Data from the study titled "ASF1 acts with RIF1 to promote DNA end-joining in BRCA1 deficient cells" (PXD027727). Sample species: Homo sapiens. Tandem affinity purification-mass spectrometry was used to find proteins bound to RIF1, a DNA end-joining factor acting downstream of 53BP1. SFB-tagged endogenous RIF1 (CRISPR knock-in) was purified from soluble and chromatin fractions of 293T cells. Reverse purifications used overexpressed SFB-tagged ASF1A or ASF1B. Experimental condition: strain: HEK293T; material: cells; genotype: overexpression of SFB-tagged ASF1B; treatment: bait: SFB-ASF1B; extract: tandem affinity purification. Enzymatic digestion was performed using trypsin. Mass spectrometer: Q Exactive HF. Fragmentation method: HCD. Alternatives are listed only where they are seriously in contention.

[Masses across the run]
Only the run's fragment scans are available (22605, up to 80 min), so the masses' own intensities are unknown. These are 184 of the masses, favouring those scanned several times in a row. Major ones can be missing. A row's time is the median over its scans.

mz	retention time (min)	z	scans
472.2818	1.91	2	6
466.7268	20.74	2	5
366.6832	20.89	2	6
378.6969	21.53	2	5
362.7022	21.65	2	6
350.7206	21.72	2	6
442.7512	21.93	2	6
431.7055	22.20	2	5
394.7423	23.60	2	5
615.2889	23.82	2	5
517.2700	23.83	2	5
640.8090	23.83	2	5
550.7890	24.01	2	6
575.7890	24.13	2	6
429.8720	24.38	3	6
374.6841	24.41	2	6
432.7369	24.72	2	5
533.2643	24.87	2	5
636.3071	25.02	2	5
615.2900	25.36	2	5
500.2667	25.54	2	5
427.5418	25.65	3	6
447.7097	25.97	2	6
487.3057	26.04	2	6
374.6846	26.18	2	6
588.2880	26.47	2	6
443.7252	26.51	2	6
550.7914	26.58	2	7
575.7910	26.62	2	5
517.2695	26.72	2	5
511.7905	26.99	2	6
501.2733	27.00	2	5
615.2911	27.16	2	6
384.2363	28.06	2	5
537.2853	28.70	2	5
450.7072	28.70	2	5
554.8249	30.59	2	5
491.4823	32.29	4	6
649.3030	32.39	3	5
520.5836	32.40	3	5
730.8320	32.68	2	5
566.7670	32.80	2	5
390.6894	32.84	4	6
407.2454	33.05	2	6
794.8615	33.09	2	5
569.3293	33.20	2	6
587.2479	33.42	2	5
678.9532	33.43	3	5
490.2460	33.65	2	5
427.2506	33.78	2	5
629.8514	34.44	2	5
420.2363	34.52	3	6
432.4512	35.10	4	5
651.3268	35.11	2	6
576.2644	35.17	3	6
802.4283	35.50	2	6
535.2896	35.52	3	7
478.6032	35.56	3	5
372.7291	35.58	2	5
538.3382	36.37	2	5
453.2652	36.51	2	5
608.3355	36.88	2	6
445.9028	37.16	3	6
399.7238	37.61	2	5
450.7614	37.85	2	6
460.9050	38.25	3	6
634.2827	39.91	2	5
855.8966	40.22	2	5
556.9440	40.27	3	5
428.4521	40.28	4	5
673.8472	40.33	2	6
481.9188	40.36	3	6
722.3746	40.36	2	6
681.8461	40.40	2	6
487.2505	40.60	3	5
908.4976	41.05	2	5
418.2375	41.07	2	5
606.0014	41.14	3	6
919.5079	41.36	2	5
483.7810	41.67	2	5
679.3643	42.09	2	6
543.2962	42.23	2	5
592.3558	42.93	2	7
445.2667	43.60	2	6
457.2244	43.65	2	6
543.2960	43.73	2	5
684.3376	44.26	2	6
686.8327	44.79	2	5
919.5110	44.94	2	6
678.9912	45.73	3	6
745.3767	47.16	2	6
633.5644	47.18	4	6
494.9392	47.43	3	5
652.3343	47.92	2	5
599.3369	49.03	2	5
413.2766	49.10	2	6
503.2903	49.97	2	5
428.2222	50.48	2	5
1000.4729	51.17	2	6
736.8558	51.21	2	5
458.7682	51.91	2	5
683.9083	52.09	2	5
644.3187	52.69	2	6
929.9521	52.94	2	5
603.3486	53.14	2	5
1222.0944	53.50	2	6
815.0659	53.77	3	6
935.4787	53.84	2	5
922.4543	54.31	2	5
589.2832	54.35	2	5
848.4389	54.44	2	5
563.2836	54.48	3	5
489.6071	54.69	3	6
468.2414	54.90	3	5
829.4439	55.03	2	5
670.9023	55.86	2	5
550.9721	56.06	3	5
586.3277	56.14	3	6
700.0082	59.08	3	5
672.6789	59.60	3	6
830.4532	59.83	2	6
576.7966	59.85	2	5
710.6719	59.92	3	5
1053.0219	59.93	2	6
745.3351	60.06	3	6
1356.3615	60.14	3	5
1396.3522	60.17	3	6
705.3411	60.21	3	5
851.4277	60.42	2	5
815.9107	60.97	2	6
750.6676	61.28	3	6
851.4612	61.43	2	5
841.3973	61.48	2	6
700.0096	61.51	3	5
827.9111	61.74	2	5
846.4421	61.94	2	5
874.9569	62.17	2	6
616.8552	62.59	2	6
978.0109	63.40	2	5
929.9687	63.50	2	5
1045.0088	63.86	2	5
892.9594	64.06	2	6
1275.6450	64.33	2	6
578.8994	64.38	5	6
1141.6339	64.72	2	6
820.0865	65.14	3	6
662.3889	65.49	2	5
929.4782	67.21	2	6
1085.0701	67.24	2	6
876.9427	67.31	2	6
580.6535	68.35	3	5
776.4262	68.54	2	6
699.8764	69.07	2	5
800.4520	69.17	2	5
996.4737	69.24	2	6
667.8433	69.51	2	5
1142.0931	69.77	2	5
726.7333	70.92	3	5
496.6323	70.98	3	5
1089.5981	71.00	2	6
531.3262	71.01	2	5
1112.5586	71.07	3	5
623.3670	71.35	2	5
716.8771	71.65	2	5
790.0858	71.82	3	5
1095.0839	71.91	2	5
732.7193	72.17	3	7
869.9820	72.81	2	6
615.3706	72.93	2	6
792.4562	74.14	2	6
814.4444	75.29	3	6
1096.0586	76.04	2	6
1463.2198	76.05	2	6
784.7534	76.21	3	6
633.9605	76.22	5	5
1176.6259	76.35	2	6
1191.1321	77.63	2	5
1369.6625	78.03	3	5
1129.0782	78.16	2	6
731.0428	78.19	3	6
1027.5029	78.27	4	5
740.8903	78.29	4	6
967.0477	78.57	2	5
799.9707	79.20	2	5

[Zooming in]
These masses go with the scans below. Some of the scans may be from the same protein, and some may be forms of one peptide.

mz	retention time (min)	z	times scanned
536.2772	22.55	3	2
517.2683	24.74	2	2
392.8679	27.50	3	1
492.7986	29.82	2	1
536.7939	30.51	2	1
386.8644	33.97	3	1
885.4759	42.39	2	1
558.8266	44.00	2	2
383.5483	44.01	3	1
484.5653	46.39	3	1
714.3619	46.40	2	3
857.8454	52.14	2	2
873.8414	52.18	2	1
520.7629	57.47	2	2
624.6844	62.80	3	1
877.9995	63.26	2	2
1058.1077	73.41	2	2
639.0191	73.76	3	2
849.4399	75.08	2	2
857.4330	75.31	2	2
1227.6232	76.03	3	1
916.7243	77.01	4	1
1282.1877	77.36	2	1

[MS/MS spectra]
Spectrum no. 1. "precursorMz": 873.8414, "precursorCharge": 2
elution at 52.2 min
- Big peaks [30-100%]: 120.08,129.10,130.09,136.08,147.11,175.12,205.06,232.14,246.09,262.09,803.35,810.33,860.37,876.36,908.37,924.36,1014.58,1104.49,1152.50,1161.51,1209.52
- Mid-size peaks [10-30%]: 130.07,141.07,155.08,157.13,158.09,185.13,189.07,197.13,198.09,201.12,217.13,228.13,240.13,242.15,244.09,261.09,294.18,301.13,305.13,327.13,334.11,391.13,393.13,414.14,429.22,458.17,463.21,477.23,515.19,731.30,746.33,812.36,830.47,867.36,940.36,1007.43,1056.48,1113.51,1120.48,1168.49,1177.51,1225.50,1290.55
Proposed sequence: M[Oxidation]GGMEGPFGGGM[Oxidation]ENMGR (prob. 80%); or MGGM[Oxidation]EGPFGGGM[Oxidation]ENMGR (prob. 15%)
Peak identities (first sequence): 120.08 F immonium | 141.07 b2-CH4SO | 158.09 y1-NH3 | 175.12 y1 | 198.09 b3-CH4SO | 205.06 b2 | 232.14 y2 | 246.09 GGM internal | 262.09 b3 | 334.11 GM[Oxidation]E internal | 391.13 M[Oxidation]EN internal | 393.13 b4 | 458.17 b5-CH4SO | 477.23 y4 | 515.19 b6-CH4SO | 746.33 y7-CH4SO | 803.35 y8-CH4SO | 810.33 y7 | 860.37 y9-CH4SO | 867.36 y8 | 924.36 y9 | 1007.43 y10-CH4SO | 1104.49 y11-CH4SO | 1161.51 y12-CH4SO | 1168.49 y11 | 1225.50 y12 | 1290.55 y13-CH4SO

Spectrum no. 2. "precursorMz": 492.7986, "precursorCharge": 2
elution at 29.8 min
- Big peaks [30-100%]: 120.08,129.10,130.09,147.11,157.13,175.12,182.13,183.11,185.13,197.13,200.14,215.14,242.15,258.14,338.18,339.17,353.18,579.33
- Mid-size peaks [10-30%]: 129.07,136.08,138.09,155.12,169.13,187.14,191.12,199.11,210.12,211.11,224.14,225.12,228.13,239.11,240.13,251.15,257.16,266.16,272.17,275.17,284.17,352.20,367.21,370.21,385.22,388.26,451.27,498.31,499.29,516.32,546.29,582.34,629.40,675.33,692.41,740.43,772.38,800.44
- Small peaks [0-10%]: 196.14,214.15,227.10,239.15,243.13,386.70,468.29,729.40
Proposed sequence: QVQLQLQK (prob. 99%)
Peak identities: 129.10 y1-H2O | 130.09 y1-NH3 | 147.11 y1 | 200.14 a2 | 210.12 b2-H2O | 211.11 b2-NH3 | 228.13 b2 | 257.16 y2-H2O | 258.14 y2-NH3 | 275.17 y2 | 338.18 b3-H2O | 339.17 b3-NH3 | 370.21 QLQ internal | 388.26 y3 | 451.27 b4-H2O | 498.31 y4-H2O | 499.29 y4-NH3 | 516.32 y4 | 579.33 b5-H2O | 629.40 y5 | 692.41 b6-H2O | 740.43 y6-NH3

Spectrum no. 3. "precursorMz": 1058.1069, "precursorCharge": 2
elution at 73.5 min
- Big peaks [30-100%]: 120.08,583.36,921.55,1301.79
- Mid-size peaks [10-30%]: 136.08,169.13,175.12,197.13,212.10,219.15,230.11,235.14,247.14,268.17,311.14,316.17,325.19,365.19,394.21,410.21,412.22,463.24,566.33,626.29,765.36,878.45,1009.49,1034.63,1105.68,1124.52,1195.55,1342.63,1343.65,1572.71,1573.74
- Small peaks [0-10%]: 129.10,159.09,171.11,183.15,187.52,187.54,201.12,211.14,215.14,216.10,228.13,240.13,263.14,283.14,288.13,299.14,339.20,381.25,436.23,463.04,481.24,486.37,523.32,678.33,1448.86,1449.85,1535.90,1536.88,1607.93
Proposed sequence: VFYVASFPVALPLQPPTLR (prob. 98%)
Peak identities: 120.08 F immonium | 136.08 Y immonium | 169.13 PV-CO internal | 171.11 VA internal | 175.12 y1 | 183.15 LP-CO internal | 197.13 PV internal | 211.14 LP internal | 215.14 TL internal | 219.15 a2 | 235.14 YV-CO internal | 247.14 b2 | 263.14 YV internal | 268.17 PVA internal | 283.14 FY-CO internal | 311.14 FY internal | 339.20 PLQ internal | 381.25 PVAL internal | 410.21 b3 | 481.24 FYVA internal | 566.33 y5-NH3 | 583.36 y5 | 921.55 y8 | 1034.63 y9 | 1105.68 y10 | 1301.79 y12 | 1448.86 y13 | 1535.90 y14

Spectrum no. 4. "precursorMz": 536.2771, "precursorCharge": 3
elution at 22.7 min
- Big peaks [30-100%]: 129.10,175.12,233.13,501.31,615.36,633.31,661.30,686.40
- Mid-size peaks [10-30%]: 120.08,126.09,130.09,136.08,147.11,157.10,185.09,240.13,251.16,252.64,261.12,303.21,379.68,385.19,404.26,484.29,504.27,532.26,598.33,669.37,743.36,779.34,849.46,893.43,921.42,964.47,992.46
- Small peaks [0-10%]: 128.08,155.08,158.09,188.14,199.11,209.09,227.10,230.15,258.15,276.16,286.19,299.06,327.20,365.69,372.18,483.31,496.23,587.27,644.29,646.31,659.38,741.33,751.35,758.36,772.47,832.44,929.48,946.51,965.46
Proposed sequence: GGNRFEPYANPTKR (prob. 99%)
Peak identities: 120.08 F immonium | 136.08 Y immonium | 158.09 y1-NH3 | 175.12 y1 | 199.11 PT internal | 209.09 EP-H2O internal | 227.10 EP internal | 230.15 TK internal | 233.13 PY-CO internal | 251.16 y4^2 | 261.12 PY internal | 286.19 y2-NH3 | 303.21 y2 | 327.20 PTK internal | 379.68 b7^2 | 385.19 b4 | 404.26 y3 | 483.31 y4-H2O | 501.31 y4 | 504.27 a5 | 532.26 b5 | 598.33 y5-NH3 | 615.36 y5 | 633.31 a6 | 644.29 b12-NH3^2 | 661.30 b6 | 669.37 y6-NH3 | 686.40 y6 | 741.33 b7-NH3 | 758.36 b7 | 832.44 y7-NH3 | 849.46 y7 | 893.43 a8 | 921.42 b8 | 929.48 y8-NH3 | 946.51 y8 | 992.46 b9

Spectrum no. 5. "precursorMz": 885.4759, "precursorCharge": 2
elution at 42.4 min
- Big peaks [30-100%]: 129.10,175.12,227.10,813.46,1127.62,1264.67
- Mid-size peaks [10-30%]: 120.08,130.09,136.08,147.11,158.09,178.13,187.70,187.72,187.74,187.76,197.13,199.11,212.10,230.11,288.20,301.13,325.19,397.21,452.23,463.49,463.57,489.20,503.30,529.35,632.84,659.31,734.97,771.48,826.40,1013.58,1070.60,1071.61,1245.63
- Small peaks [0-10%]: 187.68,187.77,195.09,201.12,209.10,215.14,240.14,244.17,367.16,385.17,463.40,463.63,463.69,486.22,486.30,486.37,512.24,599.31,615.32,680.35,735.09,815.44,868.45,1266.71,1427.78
Proposed sequence: LTQYHGGSLPNVSQLR (prob. 99%)
Peak identities: 136.08 Y immonium | 158.09 y1-NH3 | 175.12 y1 | 195.09 HG internal | 197.13 b2-H2O | 201.12 SL internal | 212.10 PN internal | 215.14 b2 | 230.11 TQ internal | 288.20 y2 | 301.13 YH internal | 325.19 b3-H2O | 503.30 y4 | 632.84 y12^2 | 813.46 y7 | 1013.58 y9 | 1070.60 y10 | 1127.62 y11 | 1264.67 y12

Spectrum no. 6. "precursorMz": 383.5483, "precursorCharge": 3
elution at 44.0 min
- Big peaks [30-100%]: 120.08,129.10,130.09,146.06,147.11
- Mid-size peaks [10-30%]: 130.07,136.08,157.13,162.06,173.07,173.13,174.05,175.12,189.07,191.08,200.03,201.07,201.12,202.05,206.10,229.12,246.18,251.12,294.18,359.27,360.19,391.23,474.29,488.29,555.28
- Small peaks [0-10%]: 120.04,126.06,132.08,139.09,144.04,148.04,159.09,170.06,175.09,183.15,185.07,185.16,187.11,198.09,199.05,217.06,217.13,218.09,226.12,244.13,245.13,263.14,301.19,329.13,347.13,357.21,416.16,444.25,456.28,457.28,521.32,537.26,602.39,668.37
Proposed sequence: W[Dioxidation]QSLKDLVK (prob. 90%)
Peak identities: 129.10 y1-H2O | 130.09 y1-NH3 | 147.11 y1 | 159.09 W immonium | 191.08 a1 | 246.18 y2 | 329.13 b2-H2O | 347.13 b2 | 357.21 LKD internal | 359.27 y3 | 416.16 b3-H2O | 444.25 SLKD internal | 456.28 y4-H2O | 457.28 y8-NH3^2 | 474.29 y4 | 602.39 y5

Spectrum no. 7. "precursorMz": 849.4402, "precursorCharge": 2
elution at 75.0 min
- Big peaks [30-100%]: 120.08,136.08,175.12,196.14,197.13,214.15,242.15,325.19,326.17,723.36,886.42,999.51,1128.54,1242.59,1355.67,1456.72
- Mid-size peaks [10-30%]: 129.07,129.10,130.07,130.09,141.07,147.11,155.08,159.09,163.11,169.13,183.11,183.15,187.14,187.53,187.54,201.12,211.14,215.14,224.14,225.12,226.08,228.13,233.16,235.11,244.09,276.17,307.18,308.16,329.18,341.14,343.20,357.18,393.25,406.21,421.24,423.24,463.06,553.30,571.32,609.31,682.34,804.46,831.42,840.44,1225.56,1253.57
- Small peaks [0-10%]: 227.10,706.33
Proposed sequence: QLTLNEIYNWFTR (prob. 99%)
Peak identities: 120.08 F immonium | 136.08 Y immonium | 159.09 W immonium | 175.12 y1 | 187.14 LT-CO internal | 197.13 LT-H2O internal | 214.15 a2 | 215.14 LT internal | 224.14 b2-H2O | 225.12 b2-NH3 | 226.08 NE-H2O internal | 228.13 LN internal | 242.15 b2 | 244.09 NE internal | 276.17 y2 | 325.19 b3-H2O | 326.17 b3-NH3 | 329.18 TLN internal | 343.20 b3 | 357.18 LNE internal | 406.21 y3-NH3 | 423.24 y3 | 553.30 b5-NH3 | 609.31 y4 | 682.34 b6-NH3 | 706.33 y5-NH3 | 723.36 y5 | 840.44 p-H2O^2 | 886.42 y6 | 999.51 y7 | 1128.54 y8 | 1225.56 y9-NH3 | 1242.59 y9 | 1355.67 y10 | 1456.72 y11

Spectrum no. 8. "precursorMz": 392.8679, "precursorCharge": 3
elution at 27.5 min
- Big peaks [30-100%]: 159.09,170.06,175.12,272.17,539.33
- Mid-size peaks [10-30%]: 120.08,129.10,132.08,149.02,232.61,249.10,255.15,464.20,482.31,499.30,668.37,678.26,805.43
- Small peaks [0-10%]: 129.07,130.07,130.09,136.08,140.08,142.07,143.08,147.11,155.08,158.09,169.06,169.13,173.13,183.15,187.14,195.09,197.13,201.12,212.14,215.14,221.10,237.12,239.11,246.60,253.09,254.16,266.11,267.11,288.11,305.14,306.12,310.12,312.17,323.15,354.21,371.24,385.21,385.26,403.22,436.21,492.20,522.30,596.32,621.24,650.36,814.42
Proposed sequence: WGQHEGPLPR (prob. 99%)
Peak identities: 155.08 GP internal | 158.09 y1-NH3 | 159.09 W immonium | 175.12 y1 | 239.11 HE-CO internal | 246.60 b4-NH3^2 | 249.10 HE-H2O internal | 254.16 y2-H2O | 255.15 y2-NH3 | 267.11 HE internal | 272.17 y2 | 323.15 GQH internal | 385.26 y3 | 403.22 y7^2 | 482.31 y4 | 492.20 b4-NH3 | 522.30 y5-NH3 | 539.33 y5 | 621.24 b5-NH3 | 650.36 y6-H2O | 668.37 y6 | 678.26 b6-NH3 | 805.43 y7

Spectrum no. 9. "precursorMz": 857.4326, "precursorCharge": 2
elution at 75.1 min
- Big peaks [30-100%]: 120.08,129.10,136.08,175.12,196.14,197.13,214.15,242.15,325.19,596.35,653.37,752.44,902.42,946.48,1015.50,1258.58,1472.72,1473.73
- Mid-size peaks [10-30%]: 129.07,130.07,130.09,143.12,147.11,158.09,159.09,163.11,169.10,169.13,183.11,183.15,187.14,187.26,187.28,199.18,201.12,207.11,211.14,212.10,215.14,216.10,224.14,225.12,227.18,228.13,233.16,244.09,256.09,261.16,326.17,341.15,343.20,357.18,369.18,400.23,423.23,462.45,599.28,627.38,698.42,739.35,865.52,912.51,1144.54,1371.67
Compared with scan 7, this peptide measures about 15.98 Da heavier. Shared peaks include scan 7's b2, b3, y1 and y3. Moved by the same mass: that scan's y5 to 739.35, y6 to 902.42, y7 to 1015.50, y8 to 1144.54, y9 to 1258.58.
Proposed sequence: QLTLNEIYNW[Oxidation]FTR (prob. 75%); or anything else (prob. 25%)
Peak identities: 120.08 F immonium | 136.08 Y immonium | 158.09 y1-NH3 | 159.09 W immonium | 175.12 y1 | 187.14 LT-CO internal | 197.13 LT-H2O internal | 214.15 a2 | 215.14 LT internal | 216.10 NE-CO internal | 224.14 b2-H2O | 225.12 b2-NH3 | 228.13 LN internal | 242.15 b2 | 244.09 NE internal | 325.19 b3-H2O | 326.17 b3-NH3 | 343.20 b3 | 357.18 LNE internal | 423.23 y3 | 739.35 y5 | 902.42 y6 | 1015.50 y7 | 1144.54 y8 | 1258.58 y9 | 1371.67 y10 | 1472.72 y11 | 1473.73 y11 iso1

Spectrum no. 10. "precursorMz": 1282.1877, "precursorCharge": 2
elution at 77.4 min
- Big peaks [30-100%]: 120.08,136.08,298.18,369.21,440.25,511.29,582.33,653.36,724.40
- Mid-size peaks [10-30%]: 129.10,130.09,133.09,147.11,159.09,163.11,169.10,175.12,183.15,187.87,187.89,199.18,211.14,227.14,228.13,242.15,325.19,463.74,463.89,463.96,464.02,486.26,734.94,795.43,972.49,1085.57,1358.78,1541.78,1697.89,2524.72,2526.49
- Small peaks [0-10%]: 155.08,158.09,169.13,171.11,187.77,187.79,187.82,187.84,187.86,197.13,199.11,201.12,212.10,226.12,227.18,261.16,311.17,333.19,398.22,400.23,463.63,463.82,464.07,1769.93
Proposed sequence: [Acetyl]-ALAAAAAAAAAGVSQAAVLGFLQEHGGK (prob. 99%)
Peak identities: 120.08 F immonium | 129.10 y1-H2O | 130.09 y1-NH3 | 147.11 y1 | 171.11 AV internal | 227.14 b2 | 228.13 AGV internal | 242.15 LQ internal | 261.16 y3 | 298.18 b3 | 369.21 b4 | 398.22 y4 | 440.25 b5 | 511.29 b6 | 582.33 b7 | 653.36 b8 | 724.40 b9 | 795.43 b10 | 972.49 y9 | 1085.57 y10 | 1697.89 y17

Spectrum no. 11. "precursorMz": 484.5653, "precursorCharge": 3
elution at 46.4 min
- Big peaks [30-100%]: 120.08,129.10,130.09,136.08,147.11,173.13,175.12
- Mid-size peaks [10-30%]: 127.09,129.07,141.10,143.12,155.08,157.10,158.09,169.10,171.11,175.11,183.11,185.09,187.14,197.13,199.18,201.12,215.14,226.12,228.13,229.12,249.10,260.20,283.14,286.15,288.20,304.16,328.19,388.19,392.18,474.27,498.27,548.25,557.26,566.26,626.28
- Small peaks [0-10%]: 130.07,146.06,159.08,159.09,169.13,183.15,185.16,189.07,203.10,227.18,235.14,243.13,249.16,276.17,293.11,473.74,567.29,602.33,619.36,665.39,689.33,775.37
Proposed sequence: not identified

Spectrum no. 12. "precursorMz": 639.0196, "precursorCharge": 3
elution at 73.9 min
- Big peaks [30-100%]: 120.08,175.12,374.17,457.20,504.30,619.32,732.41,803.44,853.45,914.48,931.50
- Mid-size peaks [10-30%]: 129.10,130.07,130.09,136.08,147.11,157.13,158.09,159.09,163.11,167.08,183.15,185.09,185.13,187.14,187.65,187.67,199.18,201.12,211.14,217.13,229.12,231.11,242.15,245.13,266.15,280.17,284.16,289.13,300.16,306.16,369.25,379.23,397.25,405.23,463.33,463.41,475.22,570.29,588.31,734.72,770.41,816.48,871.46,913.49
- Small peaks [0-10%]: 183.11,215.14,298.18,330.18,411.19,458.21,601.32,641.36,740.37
Proposed sequence: LPSVPFETIQALDVVMR (prob. 99%)
Peak identities: 120.08 F immonium | 157.13 AL-CO internal | 158.09 y1-NH3 | 167.08 PS-H2O internal | 175.12 y1 | 183.15 a2 | 185.09 PS internal | 185.13 AL internal | 187.14 TI-CO internal | 201.12 LD-CO internal | 211.14 b2 | 215.14 TI internal | 217.13 PF-CO internal | 229.12 LD internal | 231.11 VM internal | 242.15 IQ internal | 245.13 PF internal | 266.15 PSV-H2O internal | 280.17 b3-H2O | 284.16 PSV internal | 289.13 y2-NH3 | 298.18 b3 | 300.16 ALD internal | 306.16 y2 | 369.25 a4 | 374.17 PFE internal | 379.23 b4-H2O | 397.25 b4 | 405.23 y3 | 475.22 PFET internal | 504.30 y4 | 588.31 PFETI internal | 601.32 y5-H2O | 619.32 y5 | 641.36 b6 | 732.41 y6 | 770.41 b7 | 803.44 y7 | 853.45 b8-H2O | 871.46 b8 | 913.49 y8-H2O | 914.48 y8-NH3 | 931.50 y8

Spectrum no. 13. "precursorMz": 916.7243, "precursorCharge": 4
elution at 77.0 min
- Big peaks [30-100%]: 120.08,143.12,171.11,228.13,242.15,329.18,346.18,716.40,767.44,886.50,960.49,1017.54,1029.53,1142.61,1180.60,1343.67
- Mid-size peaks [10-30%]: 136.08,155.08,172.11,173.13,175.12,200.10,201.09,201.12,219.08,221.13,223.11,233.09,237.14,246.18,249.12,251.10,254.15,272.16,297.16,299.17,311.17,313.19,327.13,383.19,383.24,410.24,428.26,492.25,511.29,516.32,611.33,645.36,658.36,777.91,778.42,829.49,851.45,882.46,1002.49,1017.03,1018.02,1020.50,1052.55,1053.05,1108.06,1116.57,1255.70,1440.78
Proposed sequence: GIGTVTFEQSIEAVQAISMFNGQLLFDRPMHVK (prob. 99%)
Peak identities: 120.08 F immonium | 143.12 a2 | 171.11 b2 | 172.11 QA-CO internal | 173.13 TV-CO internal | 200.10 QA internal | 201.09 EA internal | 201.12 TV internal | 219.08 SM internal | 221.13 TF-CO internal | 228.13 b3 | 237.14 HV internal | 242.15 QL internal | 246.18 y2 | 249.12 TF internal | 254.15 IGT-H2O internal | 272.16 IGT internal | 299.17 AVQ internal | 311.17 b4-H2O | 313.19 QAI internal | 329.18 b4 | 383.24 y3 | 410.24 b5-H2O | 611.33 y5 | 658.36 b7-H2O | 767.44 y6 | 777.91 y13^2 | 778.42 y13^2 iso1 | 851.45 y14^2 | 882.46 y7 | 960.49 y16^2 | 1002.49 b10-H2O | 1017.03 y17^2 | 1020.50 b10 | 1029.53 y8 | 1052.55 y18^2 | 1053.05 y18^2 iso1 | 1108.06 y19-NH3^2 | 1116.57 y19^2 | 1142.61 y9 | 1255.70 y10 | 1440.78 y12

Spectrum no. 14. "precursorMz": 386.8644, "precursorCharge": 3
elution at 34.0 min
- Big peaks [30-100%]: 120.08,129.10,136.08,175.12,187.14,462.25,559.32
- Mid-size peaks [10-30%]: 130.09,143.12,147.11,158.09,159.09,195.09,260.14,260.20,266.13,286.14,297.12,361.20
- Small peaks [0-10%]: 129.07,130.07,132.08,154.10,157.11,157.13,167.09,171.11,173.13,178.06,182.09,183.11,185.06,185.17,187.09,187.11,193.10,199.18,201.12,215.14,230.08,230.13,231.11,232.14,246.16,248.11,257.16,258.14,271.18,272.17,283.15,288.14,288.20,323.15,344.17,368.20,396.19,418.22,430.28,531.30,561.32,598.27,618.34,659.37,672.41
Proposed sequence: AGHQFGVTWR (prob. 99%)
Peak identities: 120.08 F immonium | 129.07 b2 | 157.11 y1-H2O | 158.09 y1-NH3 | 159.09 W immonium | 175.12 y1 | 248.11 b3-H2O | 258.14 GVT internal | 266.13 b3 | 323.15 GHQ internal | 344.17 y2-NH3 | 361.20 y2 | 462.25 y3 | 561.32 y4 | 598.27 b6 | 618.34 y5

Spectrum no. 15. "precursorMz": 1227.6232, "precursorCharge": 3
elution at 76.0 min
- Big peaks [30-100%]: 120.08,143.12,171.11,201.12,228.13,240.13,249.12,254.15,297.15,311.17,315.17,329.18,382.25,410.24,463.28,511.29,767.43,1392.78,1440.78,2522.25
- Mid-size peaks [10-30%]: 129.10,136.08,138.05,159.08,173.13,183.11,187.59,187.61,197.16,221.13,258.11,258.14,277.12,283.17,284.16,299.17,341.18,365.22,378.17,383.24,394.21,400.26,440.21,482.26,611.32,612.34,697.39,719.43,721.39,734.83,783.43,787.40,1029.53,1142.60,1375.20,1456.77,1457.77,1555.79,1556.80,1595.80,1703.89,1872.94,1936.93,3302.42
Compared with scan 13, the neutral mass is about 16.98 Da heavier. Shared peaks include that scan's b3, b4, y3, y5, y6, y8, y9 and y12.
Proposed sequence: GIGTVTFEQSIEAVQAISM[Oxidation]FN[Deamidated]GQLLFDRPMHVK (prob. 85%); or anything else (prob. 15%)
Peak identities: 120.08 F immonium | 129.10 y1-H2O | 143.12 a2 | 159.08 GT internal | 171.11 b2 | 173.13 TV-CO internal | 183.11 TV-H2O internal | 201.12 TV internal | 221.13 TF-CO internal | 228.13 b3 | 240.13 GTV-H2O internal | 249.12 TF internal | 258.11 EQ internal | 258.14 GTV internal | 277.12 FE internal | 299.17 AVQ internal | 311.17 b4-H2O | 329.18 b4 | 378.17 TFE internal | 383.24 y3 | 410.24 b5-H2O | 511.29 b6-H2O | 611.32 y5 | 767.43 y6 | 787.40 b8-H2O | 1029.53 y8 | 1142.60 y9 | 1440.78 y12 | 1555.79 y13 | 1556.80 y13 iso1 | 1872.94 y16-CH4SO | 1936.93 y16 | 2522.25 b24-NH3

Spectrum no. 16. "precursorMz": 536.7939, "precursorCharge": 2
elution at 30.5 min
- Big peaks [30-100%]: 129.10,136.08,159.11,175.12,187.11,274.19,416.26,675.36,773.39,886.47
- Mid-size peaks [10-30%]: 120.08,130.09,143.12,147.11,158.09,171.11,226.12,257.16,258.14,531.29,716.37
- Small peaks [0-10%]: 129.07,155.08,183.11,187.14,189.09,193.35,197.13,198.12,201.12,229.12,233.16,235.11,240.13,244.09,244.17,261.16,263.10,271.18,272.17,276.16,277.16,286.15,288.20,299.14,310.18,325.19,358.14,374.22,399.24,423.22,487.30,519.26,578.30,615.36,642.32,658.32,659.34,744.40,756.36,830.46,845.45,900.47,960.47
Proposed sequence: SVLGGQDQLR (prob. 99%)
Peak identities: 143.12 LG-CO internal | 158.09 y1-NH3 | 159.11 a2 | 171.11 LG internal | 175.12 y1 | 187.11 b2 | 244.09 QD internal | 271.18 y2-NH3 | 288.20 y2 | 358.14 GGQD internal | 399.24 y3-NH3 | 416.26 y3 | 531.29 y4 | 642.32 y5-NH3 | 659.34 y5 | 716.37 y6 | 756.36 y7-NH3 | 773.39 y7 | 886.47 y8

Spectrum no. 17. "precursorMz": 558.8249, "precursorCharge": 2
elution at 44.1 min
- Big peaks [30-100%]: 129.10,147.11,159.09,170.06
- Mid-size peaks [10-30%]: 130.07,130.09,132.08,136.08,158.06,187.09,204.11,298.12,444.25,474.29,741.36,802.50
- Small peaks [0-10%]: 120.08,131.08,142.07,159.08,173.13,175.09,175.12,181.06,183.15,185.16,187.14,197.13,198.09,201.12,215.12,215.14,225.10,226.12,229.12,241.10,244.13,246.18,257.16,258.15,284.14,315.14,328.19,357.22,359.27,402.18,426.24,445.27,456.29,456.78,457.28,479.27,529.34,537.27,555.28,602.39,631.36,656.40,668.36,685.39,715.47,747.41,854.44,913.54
Compared with scan 6, this peptide measures about 31.99 Da lighter. The peaks in common include that scan's y1, y2, y3, y4 and y5. Moved by the same mass: scan 6's b2 to 315.14.
Proposed sequence: WQSLKDLVK (prob. 99%)
Peak identities: 129.10 y1-H2O | 130.09 y1-NH3 | 147.11 y1 | 159.09 W immonium | 173.13 SL-CO internal | 201.12 SL internal | 229.12 DL internal | 244.13 KD internal | 246.18 y2 | 298.12 b2-NH3 | 315.14 b2 | 328.19 DLV internal | 359.27 y3 | 402.18 b3 | 444.25 SLKD internal | 456.29 y4-H2O | 456.78 y8-H2O^2 | 457.28 QSLK internal | 474.29 y4 | 602.39 y5 | 715.47 y6 | 741.36 b6-NH3 | 802.50 y7 | 854.44 b7-NH3 | 913.54 y8-NH3

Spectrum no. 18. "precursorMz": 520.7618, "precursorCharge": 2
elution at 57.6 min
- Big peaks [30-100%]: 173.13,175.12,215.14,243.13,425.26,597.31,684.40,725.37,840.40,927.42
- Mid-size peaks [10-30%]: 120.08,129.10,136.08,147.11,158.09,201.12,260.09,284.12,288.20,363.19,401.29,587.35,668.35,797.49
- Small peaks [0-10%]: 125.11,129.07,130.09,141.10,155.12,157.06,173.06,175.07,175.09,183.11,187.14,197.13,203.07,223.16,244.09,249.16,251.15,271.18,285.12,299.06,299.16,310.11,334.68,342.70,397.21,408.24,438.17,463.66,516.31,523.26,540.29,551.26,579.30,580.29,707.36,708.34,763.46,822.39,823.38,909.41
Proposed sequence: QDSGHLDLR (prob. 70%); or LSM[Oxidation]INTMSK (prob. 5%); or anything else (prob. 25%)
Peak identities (first sequence): 158.09 y1-NH3 | 175.12 y1 | 244.09 b2 | 271.18 y2-NH3 | 288.20 y2 | 516.31 y4

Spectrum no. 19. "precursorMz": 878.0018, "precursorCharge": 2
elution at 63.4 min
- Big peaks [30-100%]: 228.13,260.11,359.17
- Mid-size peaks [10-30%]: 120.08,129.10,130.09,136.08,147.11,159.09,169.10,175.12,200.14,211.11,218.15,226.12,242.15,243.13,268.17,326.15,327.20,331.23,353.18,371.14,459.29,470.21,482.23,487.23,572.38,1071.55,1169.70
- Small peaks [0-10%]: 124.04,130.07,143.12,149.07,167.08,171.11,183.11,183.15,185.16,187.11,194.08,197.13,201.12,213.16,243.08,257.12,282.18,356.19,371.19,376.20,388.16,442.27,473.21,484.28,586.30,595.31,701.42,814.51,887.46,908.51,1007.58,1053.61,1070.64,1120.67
Proposed sequence: VQMQVVQQLELQLAK (prob. 65%); or VQMQVVQQLEIQLAK (prob. 35%)
Peak identities (first sequence): 129.10 y1-H2O | 130.09 y1-NH3 | 147.11 y1 | 200.14 a2 | 201.12 y2-NH3 | 211.11 b2-NH3 | 218.15 y2 | 228.13 b2 | 242.15 QL internal | 243.13 LE internal | 257.12 QQ internal | 260.11 QM internal | 327.20 QVV internal | 331.23 y3 | 353.18 QLE-H2O internal | 359.17 b3 | 371.19 QLE internal | 388.16 QMQ internal | 442.27 y4-NH3 | 459.29 y4 | 470.21 b4-NH3 | 484.28 QLEL internal | 487.23 b4 | 572.38 y5 | 586.30 b5 | 701.42 y6 | 814.51 y7 | 1053.61 y9-NH3 | 1070.64 y9 | 1169.70 y10

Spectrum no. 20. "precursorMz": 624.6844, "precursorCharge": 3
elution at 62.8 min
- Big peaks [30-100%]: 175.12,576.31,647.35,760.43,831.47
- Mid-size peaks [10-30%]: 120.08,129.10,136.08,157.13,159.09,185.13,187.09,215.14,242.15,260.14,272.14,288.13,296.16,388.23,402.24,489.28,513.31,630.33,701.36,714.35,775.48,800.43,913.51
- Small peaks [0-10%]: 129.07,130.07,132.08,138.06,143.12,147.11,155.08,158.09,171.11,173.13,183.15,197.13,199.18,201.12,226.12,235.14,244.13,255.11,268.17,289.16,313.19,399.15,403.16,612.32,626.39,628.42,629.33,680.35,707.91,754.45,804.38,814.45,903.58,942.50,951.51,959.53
Proposed sequence: TWDKVAVLQALASTVNR (prob. 99%)
Peak identities: 143.12 VA-CO internal | 157.13 AL-CO internal | 158.09 y1-NH3 | 159.09 W immonium | 171.11 VA internal | 173.13 TV-CO internal | 175.12 y1 | 185.13 AL internal | 201.12 TV internal | 242.15 LQ internal | 244.13 DK internal | 260.14 a2 | 272.14 y2-NH3 | 288.13 b2 | 289.16 y2 | 313.19 LQA internal | 388.23 y3 | 403.16 b3 | 489.28 y4 | 576.31 y5 | 612.32 b5-H2O | 629.33 y6-H2O | 630.33 b5 | 647.35 y6 | 701.36 b6 | 760.43 y7 | 800.43 b7 | 831.47 y8 | 913.51 b8 | 942.50 y9-NH3 | 959.53 y9

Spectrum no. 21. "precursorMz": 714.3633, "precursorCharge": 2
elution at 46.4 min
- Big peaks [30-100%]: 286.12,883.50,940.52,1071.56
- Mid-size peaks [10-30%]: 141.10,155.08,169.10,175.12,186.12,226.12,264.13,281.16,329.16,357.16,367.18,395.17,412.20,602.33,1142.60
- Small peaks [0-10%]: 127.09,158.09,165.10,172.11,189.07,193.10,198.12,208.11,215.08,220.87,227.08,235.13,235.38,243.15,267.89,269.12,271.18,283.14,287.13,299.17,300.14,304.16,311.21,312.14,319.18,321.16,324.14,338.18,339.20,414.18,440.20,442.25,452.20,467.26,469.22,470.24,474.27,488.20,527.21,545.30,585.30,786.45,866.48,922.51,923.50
Proposed sequence: MGPAMGPALGAGIER (prob. 99%)
Peak identities: 127.09 GP-CO internal | 141.10 PA-CO internal | 155.08 GP internal | 158.09 y1-NH3 | 169.10 PA internal | 175.12 y1 | 189.07 b2 | 226.12 GPA internal | 286.12 b3 | 299.17 LGAG internal | 300.14 PAM internal | 304.16 y2 | 329.16 a4 | 339.20 GPAL internal | 357.16 b4 | 442.25 y9^2 | 467.26 PALGAG internal | 474.27 y4 | 488.20 b5 | 527.21 b6-H2O | 545.30 y5 | 585.30 y6-NH3 | 602.33 y6 | 786.45 y8 | 866.48 y9-NH3 | 883.50 y9 | 922.51 y10-H2O | 923.50 y10-NH3 | 940.52 y10 | 1071.56 y11 | 1142.60 y12

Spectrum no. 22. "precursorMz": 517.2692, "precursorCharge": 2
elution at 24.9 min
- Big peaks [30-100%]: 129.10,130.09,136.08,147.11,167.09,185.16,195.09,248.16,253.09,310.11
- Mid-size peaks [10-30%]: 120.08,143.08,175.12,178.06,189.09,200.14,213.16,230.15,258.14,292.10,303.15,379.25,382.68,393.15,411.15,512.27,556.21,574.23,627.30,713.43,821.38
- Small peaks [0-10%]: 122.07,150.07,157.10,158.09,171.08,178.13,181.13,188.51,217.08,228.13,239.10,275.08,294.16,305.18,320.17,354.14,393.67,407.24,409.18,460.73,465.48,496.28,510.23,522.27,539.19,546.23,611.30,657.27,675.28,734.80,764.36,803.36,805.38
Proposed sequence: unknown

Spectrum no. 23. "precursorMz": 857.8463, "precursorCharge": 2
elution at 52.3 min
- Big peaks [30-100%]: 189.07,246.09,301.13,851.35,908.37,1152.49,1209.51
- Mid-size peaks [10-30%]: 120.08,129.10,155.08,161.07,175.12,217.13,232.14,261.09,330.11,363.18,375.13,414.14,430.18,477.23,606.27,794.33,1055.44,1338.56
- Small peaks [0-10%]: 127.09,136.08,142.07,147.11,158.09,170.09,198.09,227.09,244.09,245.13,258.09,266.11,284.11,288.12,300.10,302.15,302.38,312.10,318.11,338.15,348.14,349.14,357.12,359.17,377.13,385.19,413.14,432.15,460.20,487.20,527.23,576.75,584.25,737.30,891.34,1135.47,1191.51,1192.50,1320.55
Proposed sequence: MGGMEGPFGGGMENMGR (prob. 99%)
Peak identities: 120.08 F immonium | 127.09 GP-CO internal | 155.08 GP internal | 158.09 y1-NH3 | 161.07 a2 | 175.12 y1 | 189.07 b2 | 217.13 PF-CO internal | 232.14 y2 | 244.09 EN internal | 245.13 PF internal | 246.09 b3 | 261.09 ME internal | 300.10 GME-H2O internal | 302.15 GPF internal | 318.11 GME internal | 349.14 a4 | 357.12 MEN-H2O internal | 359.17 GPFG internal | 363.18 y3 | 375.13 MEN internal | 377.13 b4 | 432.15 GMEN internal | 460.20 y4-NH3 | 477.23 y4 | 576.75 y11^2 | 606.27 y5 | 737.30 y6 | 794.33 y7 | 851.35 y8 | 891.34 y9-NH3 | 908.37 y9 | 1055.44 y10 | 1135.47 y11-NH3 | 1152.49 y11 | 1191.51 y12-H2O | 1192.50 y12-NH3 | 1209.51 y12 | 1320.55 y13-H2O | 1338.56 y13

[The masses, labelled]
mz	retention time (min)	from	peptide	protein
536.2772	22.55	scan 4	GGNRFEPYANPTKR	HNRNPM
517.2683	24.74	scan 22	unknown	-
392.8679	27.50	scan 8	WGQHEGPLPR	PAN3
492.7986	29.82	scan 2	QVQLQLQK	CIZ1
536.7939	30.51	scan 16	SVLGGQDQLR	WDR18
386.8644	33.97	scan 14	AGHQFGVTWR	PTCD3
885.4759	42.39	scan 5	LTQYHGGSLPNVSQLR	CRTC3
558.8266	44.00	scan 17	WQSLKDLVK	HNRNPM
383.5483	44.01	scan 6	W[Dioxidation]QSLKDLVK	HNRNPM
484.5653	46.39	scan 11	unknown	-
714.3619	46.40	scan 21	MGPAMGPALGAGIER	HNRNPM
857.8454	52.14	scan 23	MGGMEGPFGGGMENMGR	HNRNPM
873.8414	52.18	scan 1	M[Oxidation]GGMEGPFGGGM[Oxidation]ENMGR (site uncertain)	HNRNPM
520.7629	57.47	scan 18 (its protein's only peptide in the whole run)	QDSGHLDLR (uncertain)	METTL3, if the peptide is right (rests on one peptide)
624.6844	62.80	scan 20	TWDKVAVLQALASTVNR	PTCD3
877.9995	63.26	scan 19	VQMQVVQQLELQLAK (I or L uncertain)	FOXP1 (or a close relative)
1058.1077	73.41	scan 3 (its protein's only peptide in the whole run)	VFYVASFPVALPLQPPTLR	SAMD11 (rests on one peptide)
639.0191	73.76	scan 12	LPSVPFETIQALDVVMR	AGO2
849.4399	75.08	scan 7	QLTLNEIYNWFTR	FOXP1 (or a close relative)
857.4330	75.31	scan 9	QLTLNEIYNW[Oxidation]FTR (uncertain)	FOXP1 (or a close relative), if the peptide is right
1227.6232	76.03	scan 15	GIGTVTFEQSIEAVQAISM[Oxidation]FN[Deamidated]GQLLFDRPMHVK	HNRNPM
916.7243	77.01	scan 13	GIGTVTFEQSIEAVQAISMFNGQLLFDRPMHVK	HNRNPM
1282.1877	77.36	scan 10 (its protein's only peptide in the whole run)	[Acetyl]-ALAAAAAAAAAGVSQAAVLGFLQEHGGK	SOWAHA (rests on one peptide)

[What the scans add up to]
- Scans 1, 4, 6, 13, 15, 17, 21 and 23: 5 peptides of Heterogeneous nuclear ribonucleoprotein M (HNRNPM, P52272). These scans cover residues 57-70, 84-92, 245-277, 346-362 and 592-606 of its 730 residues.
- Scans 7 and 19: 2 peptides of Forkhead box protein P1 (FOXP1, Q9H334). These scans cover residues 343-357 and 485-497 of its 677 residues. Each could also come from a close relative. Scan 9 may belong here too.
- Scans 14 and 20: 2 peptides of Small ribosomal subunit protein mS39 (PTCD3, Q96EY7). These scans cover residues 64-80 and 230-239 of its 689 residues.